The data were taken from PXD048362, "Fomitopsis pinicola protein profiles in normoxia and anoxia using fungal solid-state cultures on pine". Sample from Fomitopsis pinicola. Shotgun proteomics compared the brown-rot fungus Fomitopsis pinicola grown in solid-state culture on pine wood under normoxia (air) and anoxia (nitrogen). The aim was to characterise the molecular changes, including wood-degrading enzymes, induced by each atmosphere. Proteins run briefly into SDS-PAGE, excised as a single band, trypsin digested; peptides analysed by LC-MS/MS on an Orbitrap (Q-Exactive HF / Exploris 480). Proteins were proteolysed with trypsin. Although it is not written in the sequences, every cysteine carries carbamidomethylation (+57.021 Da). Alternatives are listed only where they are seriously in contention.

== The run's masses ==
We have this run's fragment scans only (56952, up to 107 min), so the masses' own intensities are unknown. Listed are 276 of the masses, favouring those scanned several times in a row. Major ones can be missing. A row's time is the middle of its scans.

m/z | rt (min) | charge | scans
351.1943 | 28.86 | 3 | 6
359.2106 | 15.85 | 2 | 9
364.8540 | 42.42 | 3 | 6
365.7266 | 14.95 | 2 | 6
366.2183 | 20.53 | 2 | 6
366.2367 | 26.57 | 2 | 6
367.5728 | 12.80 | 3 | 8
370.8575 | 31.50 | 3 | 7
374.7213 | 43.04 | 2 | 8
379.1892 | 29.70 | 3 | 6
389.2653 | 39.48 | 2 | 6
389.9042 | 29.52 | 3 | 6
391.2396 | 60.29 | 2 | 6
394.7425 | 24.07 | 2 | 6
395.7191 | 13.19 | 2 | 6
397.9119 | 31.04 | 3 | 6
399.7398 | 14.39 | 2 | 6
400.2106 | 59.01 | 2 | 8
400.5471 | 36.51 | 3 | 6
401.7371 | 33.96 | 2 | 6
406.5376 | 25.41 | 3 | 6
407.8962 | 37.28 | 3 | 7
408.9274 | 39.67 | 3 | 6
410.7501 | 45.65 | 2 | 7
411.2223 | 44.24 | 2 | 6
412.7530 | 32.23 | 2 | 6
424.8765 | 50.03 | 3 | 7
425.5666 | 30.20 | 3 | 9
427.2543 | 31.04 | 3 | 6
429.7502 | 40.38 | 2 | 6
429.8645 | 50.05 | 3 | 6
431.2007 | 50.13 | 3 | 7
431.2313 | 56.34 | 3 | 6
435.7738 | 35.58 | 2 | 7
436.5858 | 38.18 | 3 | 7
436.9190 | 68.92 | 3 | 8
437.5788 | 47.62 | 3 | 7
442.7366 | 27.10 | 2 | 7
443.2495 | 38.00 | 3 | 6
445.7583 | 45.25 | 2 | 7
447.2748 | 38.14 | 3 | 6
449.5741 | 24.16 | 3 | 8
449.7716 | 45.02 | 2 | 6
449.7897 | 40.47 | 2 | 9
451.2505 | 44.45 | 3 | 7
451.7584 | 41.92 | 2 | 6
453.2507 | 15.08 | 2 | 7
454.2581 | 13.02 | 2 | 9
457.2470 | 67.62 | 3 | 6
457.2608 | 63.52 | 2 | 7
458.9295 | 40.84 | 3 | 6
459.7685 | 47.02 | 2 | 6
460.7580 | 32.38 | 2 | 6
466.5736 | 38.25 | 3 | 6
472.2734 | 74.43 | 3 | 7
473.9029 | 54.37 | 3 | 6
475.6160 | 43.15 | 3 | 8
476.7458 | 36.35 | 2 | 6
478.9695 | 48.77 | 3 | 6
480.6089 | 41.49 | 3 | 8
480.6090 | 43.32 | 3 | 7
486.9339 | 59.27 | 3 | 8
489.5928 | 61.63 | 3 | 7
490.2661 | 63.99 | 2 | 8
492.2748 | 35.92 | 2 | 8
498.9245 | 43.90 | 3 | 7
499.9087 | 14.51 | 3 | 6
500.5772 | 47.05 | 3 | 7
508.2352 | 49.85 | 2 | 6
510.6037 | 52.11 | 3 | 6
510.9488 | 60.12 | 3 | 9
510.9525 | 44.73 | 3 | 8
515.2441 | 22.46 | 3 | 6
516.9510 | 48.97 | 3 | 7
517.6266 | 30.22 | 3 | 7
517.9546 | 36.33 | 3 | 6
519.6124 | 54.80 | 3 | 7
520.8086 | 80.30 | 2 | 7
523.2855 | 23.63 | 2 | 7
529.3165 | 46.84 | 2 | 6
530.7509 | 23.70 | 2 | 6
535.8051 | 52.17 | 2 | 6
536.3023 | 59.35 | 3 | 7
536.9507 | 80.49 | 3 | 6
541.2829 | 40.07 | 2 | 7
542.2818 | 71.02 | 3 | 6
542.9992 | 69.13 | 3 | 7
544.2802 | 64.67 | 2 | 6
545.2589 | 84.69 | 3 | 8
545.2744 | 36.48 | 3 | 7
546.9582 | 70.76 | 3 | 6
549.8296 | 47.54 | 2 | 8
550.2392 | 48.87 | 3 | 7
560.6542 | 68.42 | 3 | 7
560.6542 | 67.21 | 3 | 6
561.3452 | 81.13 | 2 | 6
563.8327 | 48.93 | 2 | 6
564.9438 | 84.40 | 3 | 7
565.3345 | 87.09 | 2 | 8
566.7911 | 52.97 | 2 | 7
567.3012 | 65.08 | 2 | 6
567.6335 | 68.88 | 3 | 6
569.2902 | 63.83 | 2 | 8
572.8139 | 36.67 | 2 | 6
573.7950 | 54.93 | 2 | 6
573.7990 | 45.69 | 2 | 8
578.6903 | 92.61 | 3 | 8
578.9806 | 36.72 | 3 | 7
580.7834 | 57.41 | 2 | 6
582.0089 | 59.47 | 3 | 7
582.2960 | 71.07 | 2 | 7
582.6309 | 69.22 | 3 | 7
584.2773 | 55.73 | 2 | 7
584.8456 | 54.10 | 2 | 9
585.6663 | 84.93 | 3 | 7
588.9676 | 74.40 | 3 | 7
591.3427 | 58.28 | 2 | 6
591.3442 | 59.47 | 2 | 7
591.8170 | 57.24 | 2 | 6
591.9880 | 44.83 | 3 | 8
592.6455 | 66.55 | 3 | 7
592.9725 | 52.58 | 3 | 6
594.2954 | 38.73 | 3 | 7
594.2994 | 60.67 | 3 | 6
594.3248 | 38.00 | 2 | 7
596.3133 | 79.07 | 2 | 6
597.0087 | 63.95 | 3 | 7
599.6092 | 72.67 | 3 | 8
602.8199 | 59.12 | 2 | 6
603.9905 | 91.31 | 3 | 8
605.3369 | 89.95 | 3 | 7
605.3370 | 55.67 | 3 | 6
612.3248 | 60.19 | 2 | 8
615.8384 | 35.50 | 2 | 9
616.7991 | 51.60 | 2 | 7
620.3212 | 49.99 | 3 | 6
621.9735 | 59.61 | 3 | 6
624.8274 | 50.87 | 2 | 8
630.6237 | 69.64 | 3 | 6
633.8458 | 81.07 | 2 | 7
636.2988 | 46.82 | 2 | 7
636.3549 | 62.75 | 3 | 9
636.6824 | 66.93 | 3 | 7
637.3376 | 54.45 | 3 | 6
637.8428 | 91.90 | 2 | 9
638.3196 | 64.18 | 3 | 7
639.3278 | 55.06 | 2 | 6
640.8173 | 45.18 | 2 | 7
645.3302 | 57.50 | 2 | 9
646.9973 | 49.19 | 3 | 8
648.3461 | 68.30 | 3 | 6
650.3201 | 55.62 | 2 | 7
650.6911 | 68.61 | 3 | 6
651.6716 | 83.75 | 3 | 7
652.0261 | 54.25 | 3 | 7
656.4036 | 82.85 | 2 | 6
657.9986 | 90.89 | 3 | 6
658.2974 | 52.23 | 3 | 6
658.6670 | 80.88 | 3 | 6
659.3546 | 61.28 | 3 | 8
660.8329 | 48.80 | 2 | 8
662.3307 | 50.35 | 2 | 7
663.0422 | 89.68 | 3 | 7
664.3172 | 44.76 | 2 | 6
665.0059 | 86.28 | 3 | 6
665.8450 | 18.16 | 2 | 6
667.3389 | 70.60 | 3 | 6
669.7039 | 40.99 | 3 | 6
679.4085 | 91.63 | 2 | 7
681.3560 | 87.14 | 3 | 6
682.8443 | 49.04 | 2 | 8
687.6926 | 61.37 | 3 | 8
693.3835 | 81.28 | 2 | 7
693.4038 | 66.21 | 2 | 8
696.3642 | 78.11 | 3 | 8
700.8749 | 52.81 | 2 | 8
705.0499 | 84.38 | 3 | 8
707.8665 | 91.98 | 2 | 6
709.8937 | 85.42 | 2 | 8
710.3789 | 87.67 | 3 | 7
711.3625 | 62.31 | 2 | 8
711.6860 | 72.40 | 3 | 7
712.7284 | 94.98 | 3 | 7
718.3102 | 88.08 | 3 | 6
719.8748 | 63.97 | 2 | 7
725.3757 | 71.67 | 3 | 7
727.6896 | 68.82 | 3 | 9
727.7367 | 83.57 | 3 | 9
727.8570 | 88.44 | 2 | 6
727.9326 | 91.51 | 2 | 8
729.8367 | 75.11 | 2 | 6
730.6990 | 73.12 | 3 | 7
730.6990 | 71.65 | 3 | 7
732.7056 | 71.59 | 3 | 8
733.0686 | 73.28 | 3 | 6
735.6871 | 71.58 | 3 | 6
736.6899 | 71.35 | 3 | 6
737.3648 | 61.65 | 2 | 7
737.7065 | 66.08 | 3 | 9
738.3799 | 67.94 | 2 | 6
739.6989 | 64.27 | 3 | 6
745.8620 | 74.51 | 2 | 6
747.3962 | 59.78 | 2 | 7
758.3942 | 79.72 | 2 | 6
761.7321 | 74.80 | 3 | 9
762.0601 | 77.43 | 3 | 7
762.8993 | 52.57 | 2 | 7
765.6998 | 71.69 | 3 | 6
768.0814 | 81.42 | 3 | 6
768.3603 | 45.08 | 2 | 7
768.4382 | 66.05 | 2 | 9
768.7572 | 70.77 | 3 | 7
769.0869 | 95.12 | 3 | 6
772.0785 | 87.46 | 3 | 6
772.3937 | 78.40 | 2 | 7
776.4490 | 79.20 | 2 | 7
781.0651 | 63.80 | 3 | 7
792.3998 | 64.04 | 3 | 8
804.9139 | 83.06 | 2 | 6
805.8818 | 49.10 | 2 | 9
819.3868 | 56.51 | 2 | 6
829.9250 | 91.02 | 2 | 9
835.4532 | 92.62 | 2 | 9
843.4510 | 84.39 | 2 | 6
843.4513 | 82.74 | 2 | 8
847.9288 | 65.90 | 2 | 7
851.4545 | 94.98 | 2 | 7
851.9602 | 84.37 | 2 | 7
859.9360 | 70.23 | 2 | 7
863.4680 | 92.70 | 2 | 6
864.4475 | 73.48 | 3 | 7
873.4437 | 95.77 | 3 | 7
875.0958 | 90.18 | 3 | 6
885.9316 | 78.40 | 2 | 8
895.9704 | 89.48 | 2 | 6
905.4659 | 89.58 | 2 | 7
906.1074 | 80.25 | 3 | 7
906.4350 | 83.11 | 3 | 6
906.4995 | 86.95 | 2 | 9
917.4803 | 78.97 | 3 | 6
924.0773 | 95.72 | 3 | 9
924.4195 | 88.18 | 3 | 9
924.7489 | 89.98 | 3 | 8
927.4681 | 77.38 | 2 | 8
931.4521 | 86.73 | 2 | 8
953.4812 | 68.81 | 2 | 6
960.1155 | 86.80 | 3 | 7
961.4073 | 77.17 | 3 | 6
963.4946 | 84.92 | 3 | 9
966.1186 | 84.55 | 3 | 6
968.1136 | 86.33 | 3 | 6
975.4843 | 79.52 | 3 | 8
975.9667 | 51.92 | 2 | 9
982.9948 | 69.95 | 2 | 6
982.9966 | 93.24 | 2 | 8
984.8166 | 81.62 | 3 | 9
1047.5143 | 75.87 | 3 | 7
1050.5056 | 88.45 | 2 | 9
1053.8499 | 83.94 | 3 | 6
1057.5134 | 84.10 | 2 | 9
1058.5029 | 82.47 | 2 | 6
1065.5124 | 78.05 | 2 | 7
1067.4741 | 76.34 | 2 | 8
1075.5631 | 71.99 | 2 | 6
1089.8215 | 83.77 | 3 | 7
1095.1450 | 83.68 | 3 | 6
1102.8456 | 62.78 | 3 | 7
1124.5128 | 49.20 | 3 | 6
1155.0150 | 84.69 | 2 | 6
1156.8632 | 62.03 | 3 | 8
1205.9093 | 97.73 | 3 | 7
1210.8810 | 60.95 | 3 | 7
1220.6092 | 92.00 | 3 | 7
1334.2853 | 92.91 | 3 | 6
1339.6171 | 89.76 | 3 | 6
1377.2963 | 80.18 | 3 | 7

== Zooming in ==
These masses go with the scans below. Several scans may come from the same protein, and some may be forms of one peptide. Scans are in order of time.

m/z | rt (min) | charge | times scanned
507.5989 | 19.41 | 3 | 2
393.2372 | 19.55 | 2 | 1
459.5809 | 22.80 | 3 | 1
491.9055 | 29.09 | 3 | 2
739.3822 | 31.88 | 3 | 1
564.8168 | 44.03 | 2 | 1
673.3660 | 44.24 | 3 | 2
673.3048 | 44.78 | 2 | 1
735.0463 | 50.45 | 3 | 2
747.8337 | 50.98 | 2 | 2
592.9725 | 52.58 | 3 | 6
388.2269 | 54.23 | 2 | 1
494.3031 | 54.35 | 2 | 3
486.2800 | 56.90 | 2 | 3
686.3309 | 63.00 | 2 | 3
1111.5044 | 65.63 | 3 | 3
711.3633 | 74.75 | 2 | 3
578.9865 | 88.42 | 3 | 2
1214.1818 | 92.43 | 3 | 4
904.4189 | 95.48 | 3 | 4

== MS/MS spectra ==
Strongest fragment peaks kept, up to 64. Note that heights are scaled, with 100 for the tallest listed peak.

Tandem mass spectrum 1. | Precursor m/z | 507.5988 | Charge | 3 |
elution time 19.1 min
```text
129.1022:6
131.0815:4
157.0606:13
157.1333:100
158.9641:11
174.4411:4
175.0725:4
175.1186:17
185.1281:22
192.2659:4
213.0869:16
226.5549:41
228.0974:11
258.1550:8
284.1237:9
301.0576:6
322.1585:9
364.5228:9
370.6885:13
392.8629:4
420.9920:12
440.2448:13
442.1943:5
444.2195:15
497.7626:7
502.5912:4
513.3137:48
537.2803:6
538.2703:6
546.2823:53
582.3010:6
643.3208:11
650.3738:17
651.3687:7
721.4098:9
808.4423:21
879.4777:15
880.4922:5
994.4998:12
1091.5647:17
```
Suggested sequence: AISSAPDASAHPAVAR 0.99
From: Translation elongation factor EF1B beta/delta subunit guanine nucleotide exchange domain-containing protein (FOMPIDRAFT_1024476, S8E160, Fomitopsis schrenkii)
Annotated peaks: 175.1186 (y1 +R) | 513.3137 (y5) | 650.3738 (y6 +H) | 721.4098 (y7 +A) | 808.4423 (y8 +S) | 879.4777 (y9 +A) | 440.2448 (y9++) | 994.4998 (y10 +D) | 1091.5647 (y11 +P) | 546.2823 (y11++) | 185.1281 (b2 +AI) | 537.2803 (y11-H2O++) | 157.1333 (a2) | 157.0606 (SS-H2O internal) | 175.0725 (SS internal) | 213.0869 (PD internal) | 284.1237 (APD internal) | 442.1943 (PDASA internal)

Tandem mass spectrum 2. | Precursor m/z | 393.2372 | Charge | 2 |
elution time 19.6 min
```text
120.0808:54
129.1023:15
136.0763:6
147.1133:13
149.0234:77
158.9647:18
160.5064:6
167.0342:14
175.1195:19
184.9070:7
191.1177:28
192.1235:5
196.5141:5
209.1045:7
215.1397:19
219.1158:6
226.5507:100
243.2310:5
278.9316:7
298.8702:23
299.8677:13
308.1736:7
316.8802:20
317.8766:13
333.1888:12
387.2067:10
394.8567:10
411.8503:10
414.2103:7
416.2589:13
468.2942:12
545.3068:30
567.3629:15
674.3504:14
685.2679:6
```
Suggested sequence: AFVAHLK 0.80
From: enoyl-[acyl-carrier-protein] reductase (FOMPIDRAFT_162875, S8F705, Fomitopsis schrenkii), if the peptide is right
Annotated peaks: 147.1133 (y1 +K) | 468.2942 (y4 +AHL) | 567.3629 (y5 +V) | 219.1158 (b2 +AF) | 129.1023 (y1-H2O) | 191.1177 (a2) | 308.1736 (VAH internal) | 120.0808 (immonium F) | 192.1235 (a2 isotope)

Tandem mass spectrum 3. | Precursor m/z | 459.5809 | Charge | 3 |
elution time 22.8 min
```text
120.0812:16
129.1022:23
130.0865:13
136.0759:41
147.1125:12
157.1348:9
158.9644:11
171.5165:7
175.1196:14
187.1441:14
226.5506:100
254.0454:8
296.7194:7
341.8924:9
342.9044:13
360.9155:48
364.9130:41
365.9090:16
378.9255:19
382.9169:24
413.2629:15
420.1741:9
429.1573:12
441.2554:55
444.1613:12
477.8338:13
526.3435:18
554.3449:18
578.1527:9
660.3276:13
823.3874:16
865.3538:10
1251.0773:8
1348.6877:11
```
Suggested sequence: RLNGIYDNNVAK 0.90
From: Glutathione reductase (FOMPIDRAFT_1037476, S8E5B9, Fomitopsis schrenkii)
Annotated peaks: 147.1125 (y1 +K) | 660.3276 (y6) | 823.3874 (y7 +Y) | 441.2554 (b4) | 554.3449 (b5 +I) | 129.1022 (y1-H2O) | 130.0865 (y1-NH3) | 413.2629 (a4) | 526.3435 (a5) | 136.0759 (immonium Y)

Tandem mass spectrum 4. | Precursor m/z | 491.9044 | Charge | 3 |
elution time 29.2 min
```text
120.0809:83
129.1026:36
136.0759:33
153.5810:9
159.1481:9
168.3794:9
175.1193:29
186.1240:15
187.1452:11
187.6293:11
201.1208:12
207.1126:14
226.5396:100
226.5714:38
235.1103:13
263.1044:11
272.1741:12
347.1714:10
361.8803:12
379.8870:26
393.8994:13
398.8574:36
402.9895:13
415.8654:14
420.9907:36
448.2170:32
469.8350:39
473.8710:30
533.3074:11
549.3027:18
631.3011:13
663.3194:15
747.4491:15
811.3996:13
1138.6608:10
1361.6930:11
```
Suggested sequence: KGSYLFDSQTGDR 0.99
From: 1,3-beta-glucanosyltransferase (FOMPIDRAFT_1054649, S8DNE0, Fomitopsis schrenkii)
Annotated peaks: 175.1193 (y1 +R) | 347.1714 (y3 +GD) | 448.2170 (y4 +T) | 186.1240 (b2 +KG) | 549.3027 (b5 +SYL) | 811.3996 (b7 +FD) | 120.0809 (immonium F) | 136.0759 (immonium Y)

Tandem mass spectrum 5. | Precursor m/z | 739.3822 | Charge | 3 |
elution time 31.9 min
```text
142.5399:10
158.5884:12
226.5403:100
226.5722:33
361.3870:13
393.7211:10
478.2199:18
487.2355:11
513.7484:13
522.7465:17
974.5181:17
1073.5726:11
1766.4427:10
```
Suggested sequence: EGVELHHGNAVVTSPNTVEVK 0.90
From: Glutathione reductase (FOMPIDRAFT_1037476, S8E5B9, Fomitopsis schrenkii)
Annotated peaks: 393.7211 (y7++) | 974.5181 (y9 +TS) | 1073.5726 (y10 +V) | 487.2355 (b9++) | 522.7465 (b10++ +A) | 478.2199 (b9-H2O++) | 513.7484 (b10-H2O++)

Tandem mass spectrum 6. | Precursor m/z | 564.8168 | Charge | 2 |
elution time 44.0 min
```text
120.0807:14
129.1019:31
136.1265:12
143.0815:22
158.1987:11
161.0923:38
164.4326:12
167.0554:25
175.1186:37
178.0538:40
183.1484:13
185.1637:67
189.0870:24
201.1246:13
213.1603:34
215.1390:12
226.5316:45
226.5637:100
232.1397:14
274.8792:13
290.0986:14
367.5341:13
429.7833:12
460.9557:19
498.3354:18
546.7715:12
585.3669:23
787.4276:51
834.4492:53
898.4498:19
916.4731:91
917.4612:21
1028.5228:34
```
Suggested sequence: VLESDSPILR 0.99
From: RING-type E3 ubiquitin transferase (FOMPIDRAFT_149562, S8ECN1, Fomitopsis schrenkii)
Annotated peaks: 175.1186 (y1 +R) | 498.3354 (y4 +PIL) | 585.3669 (y5 +S) | 787.4276 (y7 +SD) | 916.4731 (y8 +E) | 213.1603 (b2 +VL) | 898.4498 (y8-H2O) | 185.1637 (a2) | 290.0986 (SDS internal)

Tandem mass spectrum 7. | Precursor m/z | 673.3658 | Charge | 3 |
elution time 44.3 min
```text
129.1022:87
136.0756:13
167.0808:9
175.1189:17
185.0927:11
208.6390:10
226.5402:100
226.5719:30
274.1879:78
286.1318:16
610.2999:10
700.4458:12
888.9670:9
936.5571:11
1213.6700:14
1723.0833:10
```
Suggested sequence: IKSNAQYNYHVVVIDVR 0.90
From: Endo-1,3-beta-glucanase-like protein (FOMPIDRAFT_156046, S8DRJ9, Fomitopsis schrenkii)
Annotated peaks: 175.1189 (y1 +R) | 274.1879 (y2 +V) | 700.4458 (y6) | 936.5571 (y8 +HV) | 1213.6700 (y10 +NY) | 888.9670 (y15++) | 610.2999 (b10++) | 136.0756 (immonium Y)

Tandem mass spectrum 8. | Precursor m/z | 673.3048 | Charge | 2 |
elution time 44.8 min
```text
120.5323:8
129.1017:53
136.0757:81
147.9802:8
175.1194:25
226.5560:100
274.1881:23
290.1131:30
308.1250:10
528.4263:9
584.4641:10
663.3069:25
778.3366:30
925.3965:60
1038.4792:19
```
Suggested sequence: GSYLFDSQTGDR 0.90
From: 1,3-beta-glucanosyltransferase (FOMPIDRAFT_1054649, S8DNE0, Fomitopsis schrenkii)
Annotated peaks: 175.1194 (y1 +R) | 663.3069 (y6) | 778.3366 (y7 +D) | 925.3965 (y8 +F) | 1038.4792 (y9 +L) | 308.1250 (b3 +GSY) | 290.1131 (b3-H2O) | 136.0757 (immonium Y)

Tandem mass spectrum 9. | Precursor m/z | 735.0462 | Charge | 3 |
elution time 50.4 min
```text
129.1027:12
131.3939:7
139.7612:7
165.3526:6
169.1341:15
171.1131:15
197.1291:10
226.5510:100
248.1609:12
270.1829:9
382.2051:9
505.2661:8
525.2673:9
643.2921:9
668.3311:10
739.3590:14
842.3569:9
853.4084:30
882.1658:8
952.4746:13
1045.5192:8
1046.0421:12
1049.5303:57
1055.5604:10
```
Suggested sequence: IGVELDEKGNVPVNAYQETK 0.99
From: Glutathione reductase (FOMPIDRAFT_1037476, S8E5B9, Fomitopsis schrenkii)
Annotated peaks: 248.1609 (y2 +TK) | 505.2661 (y4 +QE) | 668.3311 (y5 +Y) | 739.3590 (y6 +A) | 853.4084 (y7 +N) | 952.4746 (y8 +V) | 1049.5303 (y9 +P) | 525.2673 (y9++) | 1045.5192 (y19++) | 171.1131 (b2 +IG) | 270.1829 (b3 +V) | 129.1027 (y1-H2O) | 169.1341 (VP-CO internal) | 197.1291 (VP internal)

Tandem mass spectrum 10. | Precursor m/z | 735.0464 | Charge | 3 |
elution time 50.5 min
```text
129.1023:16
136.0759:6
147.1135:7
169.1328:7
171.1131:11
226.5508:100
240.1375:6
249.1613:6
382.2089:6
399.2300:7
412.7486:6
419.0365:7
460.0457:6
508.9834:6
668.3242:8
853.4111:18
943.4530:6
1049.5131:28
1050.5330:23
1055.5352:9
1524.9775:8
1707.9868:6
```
The same precursor as scan 9 and at about the same time. Recurring here: that scan's b2, y5, y7 and y9.
Suggested sequence: IGVELDEKGNVPVNAYQETK 0.90
From: Glutathione reductase (FOMPIDRAFT_1037476, S8E5B9, Fomitopsis schrenkii)
Annotated peaks: 147.1135 (y1 +K) | 668.3242 (y5) | 853.4111 (y7 +NA) | 1049.5131 (y9 +PV) | 171.1131 (b2 +IG) | 399.2300 (b4 +VE) | 1055.5352 (b10) | 129.1023 (y1-H2O) | 382.2089 (PVNA internal) | 136.0759 (immonium Y)

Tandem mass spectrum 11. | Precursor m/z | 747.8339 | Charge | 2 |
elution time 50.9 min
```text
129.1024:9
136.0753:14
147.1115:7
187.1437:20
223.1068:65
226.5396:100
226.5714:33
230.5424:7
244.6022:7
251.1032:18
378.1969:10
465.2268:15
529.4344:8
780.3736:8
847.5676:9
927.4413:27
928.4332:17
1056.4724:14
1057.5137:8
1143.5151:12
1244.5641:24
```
Suggested sequence: SYTSEFDSLSGSSK 0.99
From: Translation elongation factor EF1B beta/delta subunit guanine nucleotide exchange domain-containing protein (FOMPIDRAFT_1024476, S8E160, Fomitopsis schrenkii)
Annotated peaks: 147.1115 (y1 +K) | 378.1969 (y4 +GSS) | 465.2268 (y5 +S) | 780.3736 (y8 +DSL) | 927.4413 (y9 +F) | 1056.4724 (y10 +E) | 1143.5151 (y11 +S) | 1244.5641 (y12 +T) | 251.1032 (b2 +SY) | 129.1024 (y1-H2O) | 223.1068 (a2) | 136.0753 (immonium Y)

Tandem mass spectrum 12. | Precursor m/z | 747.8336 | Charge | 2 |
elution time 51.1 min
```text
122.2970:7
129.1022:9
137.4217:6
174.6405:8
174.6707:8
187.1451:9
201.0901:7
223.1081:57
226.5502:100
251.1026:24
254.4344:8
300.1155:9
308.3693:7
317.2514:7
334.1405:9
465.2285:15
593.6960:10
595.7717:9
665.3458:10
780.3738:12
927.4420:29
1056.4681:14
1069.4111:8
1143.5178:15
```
Same precursor as scan 11 and at about the same time. The peaks in common include that scan's b2, y5, y8, y9 and y11.
Suggested sequence: SYTSEFDSLSGSSK 0.99
From: Translation elongation factor EF1B beta/delta subunit guanine nucleotide exchange domain-containing protein (FOMPIDRAFT_1024476, S8E160, Fomitopsis schrenkii)
Annotated peaks: 465.2285 (y5) | 665.3458 (y7 +SL) | 780.3738 (y8 +D) | 927.4420 (y9 +F) | 1143.5178 (y11 +SE) | 251.1026 (b2 +SY) | 129.1022 (y1-H2O) | 334.1405 (b3-H2O) | 223.1081 (a2)

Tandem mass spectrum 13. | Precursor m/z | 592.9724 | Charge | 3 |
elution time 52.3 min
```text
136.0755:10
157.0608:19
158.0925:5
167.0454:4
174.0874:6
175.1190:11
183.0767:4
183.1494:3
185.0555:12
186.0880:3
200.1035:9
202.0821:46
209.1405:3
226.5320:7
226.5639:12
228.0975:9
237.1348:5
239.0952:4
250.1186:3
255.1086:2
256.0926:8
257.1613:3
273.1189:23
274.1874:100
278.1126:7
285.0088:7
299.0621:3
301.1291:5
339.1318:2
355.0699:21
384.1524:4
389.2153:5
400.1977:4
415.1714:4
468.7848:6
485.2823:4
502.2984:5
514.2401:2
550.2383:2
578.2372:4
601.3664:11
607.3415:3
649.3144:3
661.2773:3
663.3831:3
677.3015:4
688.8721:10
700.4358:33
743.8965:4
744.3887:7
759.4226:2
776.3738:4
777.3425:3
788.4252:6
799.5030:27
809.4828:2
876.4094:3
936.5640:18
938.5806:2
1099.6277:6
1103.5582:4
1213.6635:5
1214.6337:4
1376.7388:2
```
Against scan 7, the neutral mass is about 241.18 Da lighter. Shared peaks include that scan's y1, y2, y6, y8 and y10.
Suggested sequence: SNAQYNYHVVVIDVR 0.99
From: Endo-1,3-beta-glucanase-like protein (FOMPIDRAFT_156046, S8DRJ9, Fomitopsis schrenkii)
Annotated peaks: 175.1190 (y1 +R) | 274.1874 (y2 +V) | 389.2153 (y3 +D) | 502.2984 (y4 +I) | 601.3664 (y5 +V) | 700.4358 (y6 +V) | 799.5030 (y7 +V) | 936.5640 (y8 +H) | 468.7848 (y8++) | 1099.6277 (y9 +Y) | 1213.6635 (y10 +N) | 607.3415 (y10++) | 1376.7388 (y11 +Y) | 688.8721 (y11++) | 788.4252 (y13++ +AQ) | 202.0821 (b2 +SN) | 273.1189 (b3 +A) | 158.0925 (y1-NH3) | 257.1613 (y2-NH3) | 743.8965 (y12-H2O++) | 744.3887 (y12-NH3++) | 185.0555 (b2-NH3) | 255.1086 (b3-H2O) | 256.0926 (b3-NH3) | 384.1524 (b4-NH3) | 174.0874 (a2) | 186.0880 (NA internal) | 200.1035 (AQ internal) | 209.1405 (HV-CO internal) | 237.1348 (HV internal) | 250.1186 (YN-CO internal) | 278.1126 (YN internal) | 301.1291 (YH internal) | 400.1977 (YHV internal) | 415.1714 (NYH internal) | 514.2401 (NYHV internal) | 578.2372 (YNYH internal) | 136.0755 (immonium Y)

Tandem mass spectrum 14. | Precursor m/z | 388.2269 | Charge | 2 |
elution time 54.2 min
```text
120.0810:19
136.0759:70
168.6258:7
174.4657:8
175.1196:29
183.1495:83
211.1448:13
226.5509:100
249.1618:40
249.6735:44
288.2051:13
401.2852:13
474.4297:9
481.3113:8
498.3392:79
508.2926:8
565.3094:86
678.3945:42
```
Suggested sequence: PIGYGIR 0.98
From: Translation elongation factor EF1B beta/delta subunit guanine nucleotide exchange domain-containing protein (FOMPIDRAFT_1024476, S8E160, Fomitopsis schrenkii)
Annotated peaks: 175.1196 (y1 +R) | 288.2051 (y2 +I) | 508.2926 (y4 +YG) | 565.3094 (y5 +G) | 678.3945 (y6 +I) | 211.1448 (b2 +PI) | 183.1495 (a2) | 136.0759 (immonium Y)

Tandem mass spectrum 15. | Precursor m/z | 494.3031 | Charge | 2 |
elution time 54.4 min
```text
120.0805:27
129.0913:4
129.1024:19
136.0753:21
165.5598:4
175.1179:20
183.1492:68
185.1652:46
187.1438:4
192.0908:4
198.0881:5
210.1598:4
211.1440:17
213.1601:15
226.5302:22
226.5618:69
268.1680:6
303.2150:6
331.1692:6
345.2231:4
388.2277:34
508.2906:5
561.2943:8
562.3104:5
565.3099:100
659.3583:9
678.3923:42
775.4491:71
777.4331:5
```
Compared with scan 14, this peptide measures about 212.15 Da heavier. Shared peaks include that scan's y1, y4, y5 and y6.
Suggested sequence: LVPIGYGIR 0.99
From: Translation elongation factor EF1B beta/delta subunit guanine nucleotide exchange domain-containing protein (FOMPIDRAFT_1024476, S8E160, Fomitopsis schrenkii)
Annotated peaks: 175.1179 (y1 +R) | 345.2231 (y3 +GI) | 508.2906 (y4 +Y) | 565.3099 (y5 +G) | 678.3923 (y6 +I) | 775.4491 (y7 +P) | 388.2277 (y7++) | 213.1601 (b2 +LV) | 185.1652 (a2) | 183.1492 (PI-CO internal) | 211.1440 (PI internal) | 268.1680 (PIG internal) | 136.0753 (immonium Y)

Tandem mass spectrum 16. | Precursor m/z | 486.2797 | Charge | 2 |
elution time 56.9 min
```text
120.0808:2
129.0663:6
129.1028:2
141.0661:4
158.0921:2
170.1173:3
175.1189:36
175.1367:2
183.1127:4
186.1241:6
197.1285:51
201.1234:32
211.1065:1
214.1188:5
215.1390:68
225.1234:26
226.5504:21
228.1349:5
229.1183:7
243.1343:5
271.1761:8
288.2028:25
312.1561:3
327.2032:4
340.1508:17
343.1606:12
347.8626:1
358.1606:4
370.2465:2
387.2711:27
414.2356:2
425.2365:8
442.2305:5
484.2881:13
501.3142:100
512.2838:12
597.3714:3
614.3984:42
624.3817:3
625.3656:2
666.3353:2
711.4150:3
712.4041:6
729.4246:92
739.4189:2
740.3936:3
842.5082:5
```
Suggested sequence: ELDINVIR 0.99
From: 1,3-beta-glucanosyltransferase (FOMPIDRAFT_1054649, S8DNE0, Fomitopsis schrenkii)
Annotated peaks: 175.1189 (y1 +R) | 288.2028 (y2 +I) | 387.2711 (y3 +V) | 501.3142 (y4 +N) | 614.3984 (y5 +I) | 729.4246 (y6 +D) | 842.5082 (y7 +L) | 243.1343 (b2 +EL) | 358.1606 (b3 +D) | 158.0921 (y1-NH3) | 271.1761 (y2-NH3) | 370.2465 (y3-NH3) | 484.2881 (y4-NH3) | 597.3714 (y5-NH3) | 711.4150 (y6-H2O) | 712.4041 (y6-NH3) | 225.1234 (b2-H2O) | 340.1508 (b3-H2O) | 215.1390 (a2) | 186.1241 (NV-CO internal) | 201.1234 (LD-CO internal) | 214.1188 (NV internal) | 228.1349 (IN internal) | 229.1183 (LD internal) | 327.2032 (INV internal) | 343.1606 (DIN internal) | 442.2305 (DINV internal)

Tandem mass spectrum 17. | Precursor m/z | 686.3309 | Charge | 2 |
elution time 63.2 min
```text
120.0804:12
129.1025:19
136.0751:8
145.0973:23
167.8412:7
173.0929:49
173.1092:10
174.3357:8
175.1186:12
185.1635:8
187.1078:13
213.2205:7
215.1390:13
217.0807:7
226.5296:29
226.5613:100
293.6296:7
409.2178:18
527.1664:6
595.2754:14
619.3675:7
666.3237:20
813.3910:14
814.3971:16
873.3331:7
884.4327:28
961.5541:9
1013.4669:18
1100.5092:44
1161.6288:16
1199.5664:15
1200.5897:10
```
Suggested sequence: unassigned

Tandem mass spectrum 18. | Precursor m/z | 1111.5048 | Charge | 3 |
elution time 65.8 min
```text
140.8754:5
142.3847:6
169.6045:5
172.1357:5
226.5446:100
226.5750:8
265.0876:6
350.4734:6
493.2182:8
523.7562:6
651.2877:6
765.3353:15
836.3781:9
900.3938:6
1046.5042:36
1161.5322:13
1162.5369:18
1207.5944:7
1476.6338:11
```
Suggested sequence: GVAYASNYGTSQSTPSGEVSEVDPLANSAGCTR 0.60
From: 1,3-beta-glucanosyltransferase (FOMPIDRAFT_1054649, S8DNE0, Fomitopsis schrenkii), if the peptide is right
Annotated peaks: 493.2182 (y4) | 651.2877 (y6 +SA) | 765.3353 (y7 +N) | 1046.5042 (y10 +PLA) | 523.7562 (y10++) | 1161.5322 (y11 +D) | 1162.5369 (y11 isotope)

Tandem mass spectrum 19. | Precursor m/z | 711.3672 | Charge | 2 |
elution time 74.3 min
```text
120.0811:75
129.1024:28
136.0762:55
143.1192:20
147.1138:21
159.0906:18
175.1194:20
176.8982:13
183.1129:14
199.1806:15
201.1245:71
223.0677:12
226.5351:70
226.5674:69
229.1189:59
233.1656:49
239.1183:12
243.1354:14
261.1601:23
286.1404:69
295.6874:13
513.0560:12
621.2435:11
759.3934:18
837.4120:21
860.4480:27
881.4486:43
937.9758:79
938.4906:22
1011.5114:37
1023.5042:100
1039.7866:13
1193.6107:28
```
Suggested sequence: DLGIYTDEVLQR 0.99
From: Myosin-1 (FOMPIDRAFT_1025302, S8FE74, Fomitopsis schrenkii)
Annotated peaks: 175.1194 (y1 +R) | 759.3934 (y6) | 860.4480 (y7 +T) | 1023.5042 (y8 +Y) | 1193.6107 (y10 +GI) | 229.1189 (b2 +DL) | 286.1404 (b3 +G) | 201.1245 (a2) | 136.0762 (immonium Y)

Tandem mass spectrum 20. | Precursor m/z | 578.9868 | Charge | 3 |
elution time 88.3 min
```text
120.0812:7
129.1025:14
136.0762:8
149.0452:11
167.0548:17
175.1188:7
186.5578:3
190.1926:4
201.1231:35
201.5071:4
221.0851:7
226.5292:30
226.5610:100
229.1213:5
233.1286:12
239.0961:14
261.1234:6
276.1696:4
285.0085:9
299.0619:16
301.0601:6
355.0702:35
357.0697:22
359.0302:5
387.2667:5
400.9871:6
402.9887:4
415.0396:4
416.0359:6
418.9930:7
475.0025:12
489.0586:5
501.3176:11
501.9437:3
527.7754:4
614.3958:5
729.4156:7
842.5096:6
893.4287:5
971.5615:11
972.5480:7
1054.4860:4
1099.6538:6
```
Against scan 16, this peptide measures about 763.39 Da heavier. Recurring here: scan 16's y1, y3, y4, y5, y6 and y7.
Suggested sequence: DIPYFKELDINVIR 0.99
From: 1,3-beta-glucanosyltransferase (FOMPIDRAFT_1054649, S8DNE0, Fomitopsis schrenkii)
Annotated peaks: 175.1188 (y1 +R) | 387.2667 (y3 +VI) | 501.3176 (y4 +N) | 614.3958 (y5 +I) | 729.4156 (y6 +D) | 842.5096 (y7 +L) | 971.5615 (y8 +E) | 1099.6538 (y9 +K) | 229.1213 (b2 +DI) | 893.4287 (b7) | 201.1231 (a2) | 120.0812 (immonium F) | 136.0762 (immonium Y)

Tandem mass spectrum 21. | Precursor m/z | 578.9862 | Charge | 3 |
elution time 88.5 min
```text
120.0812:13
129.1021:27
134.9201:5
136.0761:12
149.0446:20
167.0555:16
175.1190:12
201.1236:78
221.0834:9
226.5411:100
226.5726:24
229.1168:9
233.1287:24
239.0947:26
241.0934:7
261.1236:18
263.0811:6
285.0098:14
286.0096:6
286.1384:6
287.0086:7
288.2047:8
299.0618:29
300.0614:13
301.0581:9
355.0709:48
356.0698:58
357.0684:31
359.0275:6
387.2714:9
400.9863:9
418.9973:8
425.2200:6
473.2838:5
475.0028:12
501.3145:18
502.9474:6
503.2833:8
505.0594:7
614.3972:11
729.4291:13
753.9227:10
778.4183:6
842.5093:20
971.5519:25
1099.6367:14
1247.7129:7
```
Same precursor as scan 20 and at about the same time. Recurring here: that scan's y1, y3, y4, y5, y6, y7, y8 and y9.
Suggested sequence: DIPYFKELDINVIR 0.99
From: 1,3-beta-glucanosyltransferase (FOMPIDRAFT_1054649, S8DNE0, Fomitopsis schrenkii)
Annotated peaks: 175.1190 (y1 +R) | 288.2047 (y2 +I) | 387.2714 (y3 +V) | 501.3145 (y4 +N) | 614.3972 (y5 +I) | 729.4291 (y6 +D) | 842.5093 (y7 +L) | 971.5519 (y8 +E) | 1099.6367 (y9 +K) | 753.9227 (y12++ +PYF) | 502.9474 (y12+++) | 229.1168 (b2 +DI) | 201.1236 (a2) | 778.4183 (PYFKEL internal) | 120.0812 (immonium F) | 136.0761 (immonium Y) | 503.2833 (y12+++ isotope)

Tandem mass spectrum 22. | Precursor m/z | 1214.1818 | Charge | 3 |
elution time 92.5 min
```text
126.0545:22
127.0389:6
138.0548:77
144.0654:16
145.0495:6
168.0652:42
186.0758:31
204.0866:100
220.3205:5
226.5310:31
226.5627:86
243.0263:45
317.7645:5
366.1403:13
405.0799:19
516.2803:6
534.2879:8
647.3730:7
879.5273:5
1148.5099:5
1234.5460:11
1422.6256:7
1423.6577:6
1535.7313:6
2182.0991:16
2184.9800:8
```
Suggested sequence: none found

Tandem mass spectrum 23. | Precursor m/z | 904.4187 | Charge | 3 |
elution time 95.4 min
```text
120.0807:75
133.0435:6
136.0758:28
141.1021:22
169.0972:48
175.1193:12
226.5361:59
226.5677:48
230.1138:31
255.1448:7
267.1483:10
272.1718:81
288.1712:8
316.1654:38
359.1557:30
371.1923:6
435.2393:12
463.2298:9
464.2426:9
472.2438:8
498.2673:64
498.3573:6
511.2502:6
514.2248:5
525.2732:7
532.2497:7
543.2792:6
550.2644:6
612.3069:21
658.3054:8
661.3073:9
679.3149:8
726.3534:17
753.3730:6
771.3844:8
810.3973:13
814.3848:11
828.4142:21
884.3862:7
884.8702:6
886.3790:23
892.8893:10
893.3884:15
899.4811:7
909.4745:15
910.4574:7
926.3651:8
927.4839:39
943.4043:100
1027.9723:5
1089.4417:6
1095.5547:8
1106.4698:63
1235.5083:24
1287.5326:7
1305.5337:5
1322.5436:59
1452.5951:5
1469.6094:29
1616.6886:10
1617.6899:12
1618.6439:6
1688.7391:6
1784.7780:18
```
Suggested sequence: TQELADLGVPAFFSEYGCNNPEPR 0.99
From: 1,3-beta-glucanosyltransferase (FOMPIDRAFT_1054649, S8DNE0, Fomitopsis schrenkii)
Annotated peaks: 175.1193 (y1 +R) | 272.1718 (y2 +P) | 498.2673 (y4 +PE) | 612.3069 (y5 +N) | 726.3534 (y6 +N) | 886.3790 (y7 +C) | 943.4043 (y8 +G) | 1106.4698 (y9 +Y) | 1235.5083 (y10 +E) | 1322.5436 (y11 +S) | 1469.6094 (y12 +F) | 1616.6886 (y13 +F) | 1784.7780 (y15 +PA) | 892.8893 (y15++) | 230.1138 (b2 +TQ) | 359.1557 (b3 +E) | 472.2438 (b4 +L) | 543.2792 (b5 +A) | 658.3054 (b6 +D) | 771.3844 (b7 +L) | 828.4142 (b8 +G) | 927.4839 (b9 +V) | 1095.5547 (b11 +PA) | 255.1448 (y2-NH3) | 1089.4417 (y9-NH3) | 1305.5337 (y11-NH3) | 1452.5951 (y12-NH3) | 884.3862 (y15-NH3++) | 525.2732 (b5-H2O) | 753.3730 (b7-H2O) | 810.3973 (b8-H2O) | 909.4745 (b9-H2O) | 910.4574 (b9-NH3) | 899.4811 (a9) | 141.1021 (PA-CO internal) | 169.0972 (PA internal) | 316.1654 (PAF internal) | 371.1923 (QEL internal) | 550.2644 (PAFFS internal) | 120.0807 (immonium F) | 133.0435 (immonium C(cam)) | 136.0758 (immonium Y) | 893.3884 (y15++ isotope) | 1617.6899 (y13 isotope)

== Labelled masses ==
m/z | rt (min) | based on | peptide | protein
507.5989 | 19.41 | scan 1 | AISSAPDASAHPAVAR | Translation elongation factor EF1B beta/delta subunit guanine nucleotide exchange domain-containing protein (S8E160)
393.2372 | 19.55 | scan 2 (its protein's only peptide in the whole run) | AFVAHLK (uncertain) | enoyl-[acyl-carrier-protein] reductase (S8F705), if the peptide is right (rests on one peptide)
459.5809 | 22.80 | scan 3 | RLNGIYDNNVAK | Glutathione reductase (S8E5B9)
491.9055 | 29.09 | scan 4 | KGSYLFDSQTGDR | 1,3-beta-glucanosyltransferase (S8DNE0)
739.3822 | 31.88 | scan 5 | EGVELHHGNAVVTSPNTVEVK | Glutathione reductase (S8E5B9)
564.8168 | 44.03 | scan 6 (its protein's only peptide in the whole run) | VLESDSPILR | RING-type E3 ubiquitin transferase (S8ECN1) (rests on one peptide)
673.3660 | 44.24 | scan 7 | IKSNAQYNYHVVVIDVR | Endo-1,3-beta-glucanase-like protein (S8DRJ9)
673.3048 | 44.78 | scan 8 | GSYLFDSQTGDR | 1,3-beta-glucanosyltransferase (S8DNE0)
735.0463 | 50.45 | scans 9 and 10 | IGVELDEKGNVPVNAYQETK | Glutathione reductase (S8E5B9)
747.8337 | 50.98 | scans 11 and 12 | SYTSEFDSLSGSSK | Translation elongation factor EF1B beta/delta subunit guanine nucleotide exchange domain-containing protein (S8E160)
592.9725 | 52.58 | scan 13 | SNAQYNYHVVVIDVR | Endo-1,3-beta-glucanase-like protein (S8DRJ9)
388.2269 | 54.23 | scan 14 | PIGYGIR | Translation elongation factor EF1B beta/delta subunit guanine nucleotide exchange domain-containing protein (S8E160)
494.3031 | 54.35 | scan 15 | LVPIGYGIR | Translation elongation factor EF1B beta/delta subunit guanine nucleotide exchange domain-containing protein (S8E160)
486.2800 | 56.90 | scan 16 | ELDINVIR | 1,3-beta-glucanosyltransferase (S8DNE0)
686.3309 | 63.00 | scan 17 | unknown | -
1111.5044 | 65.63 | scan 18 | GVAYASNYGTSQSTPSGEVSEVDPLANSAGCTR (uncertain) | 1,3-beta-glucanosyltransferase (S8DNE0), if the peptide is right
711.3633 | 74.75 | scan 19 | DLGIYTDEVLQR | Myosin-1 (S8FE74)
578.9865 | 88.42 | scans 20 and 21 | DIPYFKELDINVIR | 1,3-beta-glucanosyltransferase (S8DNE0)
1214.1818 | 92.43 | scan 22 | unknown | -
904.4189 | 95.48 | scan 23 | TQELADLGVPAFFSEYGCNNPEPR | 1,3-beta-glucanosyltransferase (S8DNE0)

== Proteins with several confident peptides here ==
- Scans 1, 11, 12, 14 and 15: 4 peptides of Translation elongation factor EF1B beta/delta subunit guanine nucleotide exchange domain-containing protein (FOMPIDRAFT_1024476, S8E160, Fomitopsis schrenkii). These scans cover residues 33-48, 55-68 and 163-171 of its 211 residues.
- Scans 3, 5, 9 and 10: 3 peptides of Glutathione reductase (FOMPIDRAFT_1037476, S8E5B9, Fomitopsis schrenkii). These scans cover residues 104-136 and 293-312 of its 472 residues.
- Scans 4, 8, 16, 20, 21 and 23: 5 peptides of 1,3-beta-glucanosyltransferase (FOMPIDRAFT_1054649, S8DNE0, Fomitopsis schrenkii). These scans cover residues 26-38, 76-89 and 247-270 of its 548 residues. Scan 18 may belong here too.
- Scans 7 and 13: 2 peptides of Endo-1,3-beta-glucanase-like protein (FOMPIDRAFT_156046, S8DRJ9, Fomitopsis schrenkii). These scans cover residues 94-110 of its 322 residues.